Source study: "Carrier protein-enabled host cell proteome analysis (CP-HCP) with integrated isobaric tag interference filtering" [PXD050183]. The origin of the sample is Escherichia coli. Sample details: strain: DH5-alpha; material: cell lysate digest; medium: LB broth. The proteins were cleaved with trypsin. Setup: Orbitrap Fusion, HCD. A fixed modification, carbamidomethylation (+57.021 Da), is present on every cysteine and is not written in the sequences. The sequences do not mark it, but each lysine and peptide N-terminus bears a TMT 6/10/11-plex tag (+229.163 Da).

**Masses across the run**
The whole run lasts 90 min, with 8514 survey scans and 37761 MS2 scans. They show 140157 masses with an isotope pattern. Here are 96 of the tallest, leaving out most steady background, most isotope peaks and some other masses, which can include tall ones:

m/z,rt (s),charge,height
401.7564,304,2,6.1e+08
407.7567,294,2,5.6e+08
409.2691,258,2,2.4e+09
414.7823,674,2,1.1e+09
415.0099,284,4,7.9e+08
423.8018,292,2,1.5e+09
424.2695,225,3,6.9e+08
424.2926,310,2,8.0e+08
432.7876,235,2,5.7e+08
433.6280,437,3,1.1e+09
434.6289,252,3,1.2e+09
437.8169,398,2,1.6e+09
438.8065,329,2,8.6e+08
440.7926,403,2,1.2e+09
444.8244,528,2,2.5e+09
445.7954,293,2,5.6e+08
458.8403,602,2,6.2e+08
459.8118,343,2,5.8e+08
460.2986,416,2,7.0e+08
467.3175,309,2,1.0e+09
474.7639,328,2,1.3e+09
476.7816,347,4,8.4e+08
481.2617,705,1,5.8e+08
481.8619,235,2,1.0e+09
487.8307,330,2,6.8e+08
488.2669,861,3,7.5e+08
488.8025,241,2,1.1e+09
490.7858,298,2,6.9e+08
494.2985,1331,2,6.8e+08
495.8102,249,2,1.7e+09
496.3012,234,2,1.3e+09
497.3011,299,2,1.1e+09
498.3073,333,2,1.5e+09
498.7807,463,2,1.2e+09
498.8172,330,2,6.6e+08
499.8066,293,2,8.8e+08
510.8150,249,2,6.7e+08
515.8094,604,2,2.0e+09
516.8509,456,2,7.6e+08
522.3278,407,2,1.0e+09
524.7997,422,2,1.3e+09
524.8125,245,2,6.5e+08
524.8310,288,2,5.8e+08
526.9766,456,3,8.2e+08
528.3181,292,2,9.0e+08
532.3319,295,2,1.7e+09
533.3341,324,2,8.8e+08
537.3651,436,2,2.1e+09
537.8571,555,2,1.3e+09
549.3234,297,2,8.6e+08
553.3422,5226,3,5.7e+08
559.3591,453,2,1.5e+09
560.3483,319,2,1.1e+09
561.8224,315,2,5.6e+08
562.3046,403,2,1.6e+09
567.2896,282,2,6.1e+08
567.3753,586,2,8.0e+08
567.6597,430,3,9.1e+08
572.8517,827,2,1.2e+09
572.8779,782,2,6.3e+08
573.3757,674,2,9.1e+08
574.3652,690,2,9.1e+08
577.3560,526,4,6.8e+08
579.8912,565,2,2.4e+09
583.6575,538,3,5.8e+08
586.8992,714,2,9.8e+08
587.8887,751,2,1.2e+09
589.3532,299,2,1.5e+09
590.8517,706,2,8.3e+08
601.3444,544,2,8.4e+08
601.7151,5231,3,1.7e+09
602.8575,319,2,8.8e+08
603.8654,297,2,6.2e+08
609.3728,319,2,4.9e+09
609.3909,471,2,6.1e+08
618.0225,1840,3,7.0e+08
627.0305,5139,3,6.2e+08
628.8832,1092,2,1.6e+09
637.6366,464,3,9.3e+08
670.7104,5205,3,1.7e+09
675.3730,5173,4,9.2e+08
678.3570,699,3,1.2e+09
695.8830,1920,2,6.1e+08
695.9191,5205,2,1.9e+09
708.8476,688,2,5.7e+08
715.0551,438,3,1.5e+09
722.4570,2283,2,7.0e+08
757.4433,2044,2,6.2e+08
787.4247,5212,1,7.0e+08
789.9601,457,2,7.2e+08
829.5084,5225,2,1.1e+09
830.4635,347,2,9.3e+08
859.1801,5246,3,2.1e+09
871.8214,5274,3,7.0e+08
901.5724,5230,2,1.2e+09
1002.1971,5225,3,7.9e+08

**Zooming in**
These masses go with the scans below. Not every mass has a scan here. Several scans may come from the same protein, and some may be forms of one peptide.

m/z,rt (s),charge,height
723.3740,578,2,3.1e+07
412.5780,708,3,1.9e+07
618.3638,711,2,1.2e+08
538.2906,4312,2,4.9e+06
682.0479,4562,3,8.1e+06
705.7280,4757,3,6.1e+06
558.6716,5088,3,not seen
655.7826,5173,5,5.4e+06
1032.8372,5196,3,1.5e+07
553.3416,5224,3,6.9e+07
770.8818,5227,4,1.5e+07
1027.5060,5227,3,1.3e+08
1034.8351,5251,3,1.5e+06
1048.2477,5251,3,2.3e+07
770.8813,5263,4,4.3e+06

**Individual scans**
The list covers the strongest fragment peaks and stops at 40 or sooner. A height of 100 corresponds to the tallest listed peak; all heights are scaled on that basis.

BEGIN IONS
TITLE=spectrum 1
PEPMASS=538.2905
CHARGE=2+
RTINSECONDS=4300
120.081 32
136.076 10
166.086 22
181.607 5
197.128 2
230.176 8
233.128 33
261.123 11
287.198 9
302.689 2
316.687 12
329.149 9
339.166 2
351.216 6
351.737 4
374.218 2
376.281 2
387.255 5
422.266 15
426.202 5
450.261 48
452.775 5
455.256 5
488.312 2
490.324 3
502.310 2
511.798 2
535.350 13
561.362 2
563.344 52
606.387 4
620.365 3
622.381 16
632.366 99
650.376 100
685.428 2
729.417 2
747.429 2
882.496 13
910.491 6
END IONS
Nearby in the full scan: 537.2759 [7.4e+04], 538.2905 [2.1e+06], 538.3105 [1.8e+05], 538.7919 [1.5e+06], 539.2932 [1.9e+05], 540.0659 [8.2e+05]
Putative peptide: GYLSPYF - 95%
Protein: Chaperonin GroEL (groEL, P0A6F7)
Fragment ions: 650.376: b(4), 632.366: b(4)-H2O, 563.344: b(3), 450.261: b(2), 233.128: internal PY-CO, 120.081: Imm-F, 166.086: y(1), 622.381: a(4), 422.266: a(2), 882.496: a(6), 535.350: a(3), 261.123: internal PY, 136.076: Imm-Y, 329.149: y(2), 287.198: b(1), 910.491: b(6), 426.202: y(3), 729.417: b(5)-H2O, 747.429: b(5)

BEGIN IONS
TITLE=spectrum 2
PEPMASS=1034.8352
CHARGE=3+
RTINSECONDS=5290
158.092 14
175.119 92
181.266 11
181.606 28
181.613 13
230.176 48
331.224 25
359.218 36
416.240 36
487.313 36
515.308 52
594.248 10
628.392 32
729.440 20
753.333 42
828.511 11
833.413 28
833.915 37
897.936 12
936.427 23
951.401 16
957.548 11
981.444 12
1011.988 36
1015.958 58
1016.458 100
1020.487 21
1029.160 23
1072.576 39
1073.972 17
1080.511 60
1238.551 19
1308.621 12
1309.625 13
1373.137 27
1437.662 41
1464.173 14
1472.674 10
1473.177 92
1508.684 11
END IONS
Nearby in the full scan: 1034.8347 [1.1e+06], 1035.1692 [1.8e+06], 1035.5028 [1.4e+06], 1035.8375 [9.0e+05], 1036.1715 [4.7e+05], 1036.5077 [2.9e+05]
Putative peptide: EGVITVEDGTGLQDELDVVEGMQFDR + a sodium ion in place of a proton (+21.982 Da) (site open) - 90%
Protein: Chaperonin GroEL (groEL, P0A6F7)
Fragment ions: 1016.458: y(18)(2+) 13C, 175.119: y(1), 1080.511: y(9), 1015.958: y(18)(2+), 515.308: b(3), 753.333: y(6), 1437.662: y(12), 1072.576: b(8), 359.218: b(1), 487.313: a(3), 416.240: b(2), 628.392: b(4), 331.224: a(1), 1029.160: prec-NH3(3+), 729.440: b(5), 158.092: y(1)-NH3, 1309.625: y(11) 13C, 981.444: y(8), 1308.621: y(11), 957.548: b(7), 828.511: b(6)

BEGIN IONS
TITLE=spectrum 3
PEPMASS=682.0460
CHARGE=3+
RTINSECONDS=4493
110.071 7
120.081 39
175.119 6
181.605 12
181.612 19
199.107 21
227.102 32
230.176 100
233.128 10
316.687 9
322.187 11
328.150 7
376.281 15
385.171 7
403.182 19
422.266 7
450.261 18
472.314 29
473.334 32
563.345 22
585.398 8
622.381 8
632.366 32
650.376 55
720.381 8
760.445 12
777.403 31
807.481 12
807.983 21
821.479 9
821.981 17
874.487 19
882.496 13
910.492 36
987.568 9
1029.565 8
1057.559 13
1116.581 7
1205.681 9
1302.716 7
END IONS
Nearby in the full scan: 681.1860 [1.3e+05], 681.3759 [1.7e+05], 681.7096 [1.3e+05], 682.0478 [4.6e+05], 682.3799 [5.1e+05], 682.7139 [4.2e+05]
Relative to scan 1, the neutral mass is about 968.55 Da heavier. Recurring here: scan 1's b(2), b(3), b(4) and b(6).
Putative peptide: GYLSPYFINKPETG - 99%
Protein: Chaperonin GroEL (groEL, P0A6F7)
Fragment ions: 650.376: b(4), 120.081: Imm-F, 910.492: b(6), 632.366: b(4)-H2O, 563.345: b(3), 874.487: y(6), 403.182: y(4), 450.261: b(2), 821.981: b(10)(2+) 13C, 882.496: a(6), 1057.559: b(7), 760.445: y(5), 821.479: b(10)(2+), 987.568: y(7), 1029.565: a(7), 622.381: a(4), 585.398: internal INK, 328.150: internal PET, 422.266: a(2), 385.171: y(4)-H2O

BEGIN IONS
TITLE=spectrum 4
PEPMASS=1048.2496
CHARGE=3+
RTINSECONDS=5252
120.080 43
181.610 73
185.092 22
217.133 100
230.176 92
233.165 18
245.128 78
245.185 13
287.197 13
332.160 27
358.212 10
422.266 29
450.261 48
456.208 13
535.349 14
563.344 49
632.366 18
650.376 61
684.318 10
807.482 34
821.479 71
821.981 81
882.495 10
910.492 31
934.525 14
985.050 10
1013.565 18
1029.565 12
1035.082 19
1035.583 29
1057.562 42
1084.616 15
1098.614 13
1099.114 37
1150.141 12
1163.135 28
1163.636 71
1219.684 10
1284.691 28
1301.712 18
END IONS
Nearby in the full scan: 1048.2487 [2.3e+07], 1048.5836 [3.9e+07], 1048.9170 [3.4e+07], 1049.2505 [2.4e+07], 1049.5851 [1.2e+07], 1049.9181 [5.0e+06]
Against scan 3, this peptide measures about 1098.61 Da heavier. Recurring here: that scan's b(2), b(3), b(4), b(6), b(7) and b(10)(2+).
Putative peptide: GYLSPYFINKPETGAVELESPFIL - 99%
Protein: Chaperonin GroEL (groEL, P0A6F7)
Fragment ions: 217.133: internal PF-CO, 821.981: b(10)(2+) 13C, 245.128: internal PF, 821.479: b(10)(2+), 1163.636: b(17)(2+) 13C, 650.376: b(4), 563.344: b(3), 450.261: b(2), 120.080: Imm-F, 1057.562: b(7), 910.492: b(6), 1035.583: y(17)-NH3(2+) 13C, 422.266: a(2), 1163.135: b(17)(2+), 1284.691: b(9), 332.160: internal SPF, 185.092: internal SP, 1035.082: y(17)-NH3(2+), 632.366: b(4)-H2O, 1013.565: b(14)(2+), 535.349: a(3), 934.525: b(12)(2+), 245.185: y(2), 456.208: internal PETGA, 1098.614: b(16)(2+), 287.197: b(1), 1029.565: a(7), 985.050: b(13)(2+), 358.212: internal PFI, 882.495: a(6), 1219.684: b(18)(2+)

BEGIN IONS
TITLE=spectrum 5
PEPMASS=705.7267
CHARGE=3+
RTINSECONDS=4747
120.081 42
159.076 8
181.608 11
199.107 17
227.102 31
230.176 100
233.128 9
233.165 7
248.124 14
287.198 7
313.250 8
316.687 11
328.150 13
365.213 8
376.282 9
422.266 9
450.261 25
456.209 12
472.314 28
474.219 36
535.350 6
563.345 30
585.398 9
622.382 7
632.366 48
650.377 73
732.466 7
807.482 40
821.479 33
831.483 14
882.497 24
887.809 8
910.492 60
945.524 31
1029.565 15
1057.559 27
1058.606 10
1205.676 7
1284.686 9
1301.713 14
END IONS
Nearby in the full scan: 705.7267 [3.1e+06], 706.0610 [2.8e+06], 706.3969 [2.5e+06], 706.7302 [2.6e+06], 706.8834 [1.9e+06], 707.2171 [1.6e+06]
Relative to scan 3, this peptide measures about 71.04 Da heavier. Shared peaks include that scan's b(2), b(3), b(4), b(6), b(7) and b(10)(2+). Shifted by that mass: that scan's y(4) to 474.219 (y(5) here), y(5) to 831.483 (y(6) here), y(6) to 945.524 (y(7) here), y(7) to 1058.606 (y(8) here).
Putative peptide: GYLSPYFINKPETGA - 99%
Protein: Chaperonin GroEL (groEL, P0A6F7)
Fragment ions: 650.377: b(4), 910.492: b(6), 632.366: b(4)-H2O, 120.081: Imm-F, 474.219: y(5), 821.479: b(10)(2+), 227.102: internal PE, 945.524: y(7), 563.345: b(3), 472.314: internal NK, 1057.559: b(7), 450.261: b(2), 882.497: a(6), 199.107: internal PE-CO, 1029.565: a(7), 831.483: y(6), 248.124: y(3), 328.150: internal PET, 456.209: y(5)-H2O, 1058.606: y(8), 585.398: internal INK, 422.266: a(2), 1284.686: b(9), 159.076: internal TG, 622.382: a(4), 1205.676: y(9), 732.466: internal FINK, 535.350: a(3)

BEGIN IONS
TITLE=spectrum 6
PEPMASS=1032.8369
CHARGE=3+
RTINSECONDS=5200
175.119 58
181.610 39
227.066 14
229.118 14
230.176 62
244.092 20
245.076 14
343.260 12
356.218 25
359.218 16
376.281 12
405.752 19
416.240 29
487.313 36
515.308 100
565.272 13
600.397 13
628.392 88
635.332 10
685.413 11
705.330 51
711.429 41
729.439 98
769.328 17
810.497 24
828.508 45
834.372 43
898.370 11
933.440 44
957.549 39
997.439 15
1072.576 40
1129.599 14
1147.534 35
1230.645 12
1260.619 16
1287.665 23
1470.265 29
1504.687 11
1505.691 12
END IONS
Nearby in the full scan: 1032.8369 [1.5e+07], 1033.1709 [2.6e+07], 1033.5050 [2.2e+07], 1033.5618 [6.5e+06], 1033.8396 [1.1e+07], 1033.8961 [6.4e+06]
Relative to scan 2, the neutral mass is about 5.99 Da lighter. Recurring here: scan 2's b(2), b(3), b(4), b(5), b(6), b(7), b(8) and y(1).
Putative peptide: EGVITVEDGTGLQDELDVVEGM[Oxidation]QFDR - 99%
Protein: Chaperonin GroEL (groEL, P0A6F7)
Fragment ions: 515.308: b(3), 729.439: b(5), 628.392: b(4), 175.119: y(1), 705.330: y(6)-CH4SO, 828.508: b(6), 933.440: y(8)-CH4SO, 834.372: y(7)-CH4SO, 711.429: b(5)-H2O, 1072.576: b(8), 957.549: b(7), 487.313: a(3), 1147.534: y(10)-CH4SO, 416.240: b(2), 810.497: b(6)-H2O, 1287.665: b(11), 244.092: internal QD, 769.328: y(6), 359.218: b(1), 1260.619: y(11)-CH4SO, 997.439: y(8), 227.066: internal ED-H2O, 245.076: internal ED, 1129.599: b(9), 229.118: internal VE, 600.397: a(4), 565.272: y(4), 1505.691: y(13)-CH4SO 13C, 1230.645: b(10), 898.370: y(7), 1504.687: y(13)-CH4SO

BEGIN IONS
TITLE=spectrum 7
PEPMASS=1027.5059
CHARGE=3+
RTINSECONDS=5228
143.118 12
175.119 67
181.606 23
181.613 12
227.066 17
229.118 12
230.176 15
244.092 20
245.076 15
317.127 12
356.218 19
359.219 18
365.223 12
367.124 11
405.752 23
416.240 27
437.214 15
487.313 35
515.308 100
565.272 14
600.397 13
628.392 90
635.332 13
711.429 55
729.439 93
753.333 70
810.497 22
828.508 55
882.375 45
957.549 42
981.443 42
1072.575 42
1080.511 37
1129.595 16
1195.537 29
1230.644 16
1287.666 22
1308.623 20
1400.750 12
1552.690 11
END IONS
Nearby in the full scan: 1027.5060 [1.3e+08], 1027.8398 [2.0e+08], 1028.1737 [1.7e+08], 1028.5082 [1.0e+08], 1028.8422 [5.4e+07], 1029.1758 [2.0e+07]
Relative to scan 6, the neutral mass is about 15.99 Da lighter. Recurring here: that scan's b(6), b(7), b(8), b(9), b(10), b(11), y(1) and y(4). Moved by the same mass: scan 6's y(6) to 753.333, y(7) to 882.375, y(8) to 981.443.
Putative peptide: EGVITVEDGTGLQDELDVVEGMQFDR - 99%
Protein: Chaperonin GroEL (groEL, P0A6F7)
Fragment ions: 515.308: b(3), 729.439: b(5), 628.392: b(4), 753.333: y(6), 175.119: y(1), 828.508: b(6), 711.429: b(5)-H2O, 882.375: y(7), 957.549: b(7), 1072.575: b(8), 981.443: y(8), 1080.511: y(9), 487.313: a(3), 1195.537: y(10), 416.240: b(2), 810.497: b(6)-H2O, 1287.666: b(11), 244.092: internal QD, 1308.623: y(11), 359.219: b(1), 227.066: internal ED-H2O, 1129.595: b(9), 1230.644: b(10), 437.214: y(3), 245.076: internal ED, 565.272: y(4), 600.397: a(4), 229.118: internal VE, 317.127: internal GMQ, 1400.750: b(12), 1552.690: y(13)

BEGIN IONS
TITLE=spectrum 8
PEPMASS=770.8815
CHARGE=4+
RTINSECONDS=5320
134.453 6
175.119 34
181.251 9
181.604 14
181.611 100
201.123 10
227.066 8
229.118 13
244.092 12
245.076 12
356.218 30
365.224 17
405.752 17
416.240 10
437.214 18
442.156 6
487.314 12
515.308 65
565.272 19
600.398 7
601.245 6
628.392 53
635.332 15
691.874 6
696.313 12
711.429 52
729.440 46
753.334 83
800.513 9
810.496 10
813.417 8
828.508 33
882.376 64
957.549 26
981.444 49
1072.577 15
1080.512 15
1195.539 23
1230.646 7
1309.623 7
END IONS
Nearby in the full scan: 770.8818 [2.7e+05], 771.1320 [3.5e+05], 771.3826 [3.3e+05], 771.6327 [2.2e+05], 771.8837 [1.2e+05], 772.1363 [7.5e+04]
Same neutral mass as scan 7, in a different charge state, but 2 min later. Recurring here: that scan's y(1), y(3), y(4), y(6), y(7), y(8), y(9) and y(10).
Putative peptide: EGVITVEDGTGLQDELDVVEGMQFDR - 99%
Protein: Chaperonin GroEL (groEL, P0A6F7)
Fragment ions: 753.334: y(6), 515.308: b(3), 882.376: y(7), 628.392: b(4), 711.429: b(5)-H2O, 981.444: y(8), 729.440: b(5), 175.119: y(1), 828.508: b(6), 957.549: b(7), 1195.539: y(10), 565.272: y(4), 437.214: y(3), 1080.512: y(9), 1072.577: b(8), 229.118: internal VE, 487.314: a(3), 696.313: y(5), 244.092: internal QD, 245.076: internal ED, 201.123: internal TV, 416.240: b(2), 810.496: b(6)-H2O, 800.513: a(6), 227.066: internal ED-H2O, 1230.646: b(10)

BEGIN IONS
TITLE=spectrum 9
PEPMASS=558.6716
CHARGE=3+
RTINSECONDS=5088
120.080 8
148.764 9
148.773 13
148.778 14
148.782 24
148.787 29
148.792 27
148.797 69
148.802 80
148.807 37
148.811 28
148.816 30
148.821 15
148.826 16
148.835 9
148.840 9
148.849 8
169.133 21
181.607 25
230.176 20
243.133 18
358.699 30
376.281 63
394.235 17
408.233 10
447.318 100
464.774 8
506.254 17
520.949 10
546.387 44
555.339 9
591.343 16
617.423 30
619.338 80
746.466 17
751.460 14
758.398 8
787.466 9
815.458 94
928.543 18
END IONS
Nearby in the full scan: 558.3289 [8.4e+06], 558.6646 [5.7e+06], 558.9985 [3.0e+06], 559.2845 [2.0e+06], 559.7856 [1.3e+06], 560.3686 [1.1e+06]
Putative peptide: EM[Oxidation]LPVLEAVAK - 99%
Protein: Chaperonin GroEL (groEL, P0A6F7)
Fragment ions: 447.318: y(2), 815.458: b(5), 619.338: b(3), 376.281: y(1), 546.387: y(3), 617.423: y(4), 928.543: b(6), 746.466: y(5), 506.254: b(2), 591.343: a(3), 751.460: b(5)-CH4SO, 787.466: a(5), 555.339: b(3)-CH4SO

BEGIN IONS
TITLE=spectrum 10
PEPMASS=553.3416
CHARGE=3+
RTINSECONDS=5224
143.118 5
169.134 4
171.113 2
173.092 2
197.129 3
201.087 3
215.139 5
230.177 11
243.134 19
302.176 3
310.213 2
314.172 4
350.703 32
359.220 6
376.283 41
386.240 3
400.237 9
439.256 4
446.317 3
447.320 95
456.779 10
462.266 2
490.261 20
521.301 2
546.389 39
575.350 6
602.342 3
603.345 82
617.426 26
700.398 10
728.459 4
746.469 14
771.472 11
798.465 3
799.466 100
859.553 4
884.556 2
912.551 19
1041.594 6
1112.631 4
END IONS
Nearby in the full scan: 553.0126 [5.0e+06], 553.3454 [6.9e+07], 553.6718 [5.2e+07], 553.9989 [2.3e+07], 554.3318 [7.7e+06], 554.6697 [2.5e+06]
Relative to scan 9, this peptide measures about 15.99 Da lighter. Recurring here: that scan's y(1), y(2), y(3), y(4) and y(5). Moved by the same mass: scan 9's b(2) to 490.261, b(3) to 603.345, b(5) to 799.466, b(6) to 912.551.
Putative peptide: EMLPVLEAVAK - 99%
Protein: Chaperonin GroEL (groEL, P0A6F7)
Fragment ions: 799.466: b(5), 447.320: y(2), 603.345: b(3), 376.283: y(1), 546.389: y(3), 617.426: y(4), 490.261: b(2), 243.134: internal LE, 912.551: b(6), 746.469: y(5), 771.472: a(5), 700.398: b(4), 359.220: b(1), 1041.594: b(7), 575.350: a(3), 215.139: internal LE-CO, 143.118: internal AV-CO, 859.553: y(6), 169.134: internal PV-CO, 1112.631: b(8), 728.459: y(5)-H2O, 197.129: internal PV, 201.087: internal EA, 462.266: a(2), 171.113: internal AV, 173.092: internal EA-CO, 884.556: a(6)

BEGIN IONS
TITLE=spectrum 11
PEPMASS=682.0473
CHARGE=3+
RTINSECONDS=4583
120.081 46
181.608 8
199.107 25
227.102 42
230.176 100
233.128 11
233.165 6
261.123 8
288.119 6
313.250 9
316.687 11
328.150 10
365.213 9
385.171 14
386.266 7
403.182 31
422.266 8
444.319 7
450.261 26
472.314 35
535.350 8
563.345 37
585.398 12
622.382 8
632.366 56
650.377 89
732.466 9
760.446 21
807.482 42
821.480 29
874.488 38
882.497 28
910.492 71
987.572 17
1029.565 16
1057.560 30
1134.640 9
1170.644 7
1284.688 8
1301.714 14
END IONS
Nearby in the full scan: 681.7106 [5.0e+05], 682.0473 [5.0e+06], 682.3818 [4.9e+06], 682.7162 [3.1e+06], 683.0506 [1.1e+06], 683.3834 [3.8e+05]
The same precursor as scan 3, but 2 min later. Recurring here: that scan's b(4), b(6), b(7), b(10)(2+), y(4), y(5), y(6) and y(7).
Putative peptide: GYLSPYFINKPETG - 99%
Protein: Chaperonin GroEL (groEL, P0A6F7)
Fragment ions: 650.377: b(4), 910.492: b(6), 632.366: b(4)-H2O, 120.081: Imm-F, 227.102: internal PE, 874.488: y(6), 563.345: b(3), 472.314: internal NK, 403.182: y(4), 1057.560: b(7), 821.480: b(10)(2+), 882.497: a(6), 450.261: b(2), 199.107: internal PE-CO, 760.446: y(5), 987.572: y(7), 1029.565: a(7), 385.171: y(4)-H2O, 585.398: internal INK, 233.128: internal PY-CO, 328.150: internal PET, 732.466: internal FINK, 1134.640: y(8), 622.382: a(4), 261.123: internal PY, 1284.688: b(9), 422.266: a(2), 535.350: a(3), 444.319: internal NK-CO, 1170.644: b(8), 288.119: y(3)-H2O

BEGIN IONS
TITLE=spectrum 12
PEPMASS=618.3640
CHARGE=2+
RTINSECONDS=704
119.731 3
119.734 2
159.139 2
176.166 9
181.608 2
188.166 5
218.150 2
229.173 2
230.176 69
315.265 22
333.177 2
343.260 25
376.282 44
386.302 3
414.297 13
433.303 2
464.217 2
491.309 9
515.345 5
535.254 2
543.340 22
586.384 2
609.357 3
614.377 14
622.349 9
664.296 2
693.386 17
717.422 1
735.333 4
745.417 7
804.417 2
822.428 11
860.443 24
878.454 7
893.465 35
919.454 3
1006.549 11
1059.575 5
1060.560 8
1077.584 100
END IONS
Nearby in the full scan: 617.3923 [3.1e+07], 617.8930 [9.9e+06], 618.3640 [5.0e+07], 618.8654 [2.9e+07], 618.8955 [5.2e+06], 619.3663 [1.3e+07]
Putative peptide: IAEAMDK - 99%
Protein: Chaperonin GroEL (groEL, P0A6F7)
Fragment ions: 376.282: y(1), 893.465: y(6), 343.260: b(1), 860.443: b(6), 543.340: b(3), 315.265: a(1), 693.386: y(4), 614.377: b(4), 414.297: b(2), 822.428: y(5), 622.349: y(3), 491.309: y(2), 745.417: b(5), 515.345: a(3), 609.357: prec-H2O(2+), 386.302: a(2), 804.417: y(5)-H2O, 586.384: a(4), 717.422: a(5)

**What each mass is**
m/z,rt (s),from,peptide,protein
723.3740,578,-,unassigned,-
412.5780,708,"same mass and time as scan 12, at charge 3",IAEAMDK,groEL
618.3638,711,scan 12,IAEAMDK,groEL
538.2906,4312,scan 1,GYLSPYF,groEL
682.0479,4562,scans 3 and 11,GYLSPYFINKPETG,groEL
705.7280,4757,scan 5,GYLSPYFINKPETGA,groEL
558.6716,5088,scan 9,EM[Oxidation]LPVLEAVAK,groEL
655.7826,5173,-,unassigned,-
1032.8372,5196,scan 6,EGVITVEDGTGLQDELDVVEGM[Oxidation]QFDR,groEL
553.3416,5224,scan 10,EMLPVLEAVAK,groEL
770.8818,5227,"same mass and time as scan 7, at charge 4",EGVITVEDGTGLQDELDVVEGMQFDR,groEL
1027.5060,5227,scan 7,EGVITVEDGTGLQDELDVVEGMQFDR,groEL
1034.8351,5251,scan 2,EGVITVEDGTGLQDELDVVEGMQFDR with a sodium ion in place of a proton (+21.982 Da) (unlocalised),groEL
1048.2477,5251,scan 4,GYLSPYFINKPETGAVELESPFIL,groEL
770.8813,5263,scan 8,EGVITVEDGTGLQDELDVVEGMQFDR,groEL

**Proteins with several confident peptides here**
- Scans 1, 2, 3, 4, 5, 6, 7, 8, 9, 10, 11 and 12: 7 peptides of Chaperonin GroEL (groEL, P0A6F7). These scans cover residues 162-168, 172-221 and 232-242 of its 548 residues.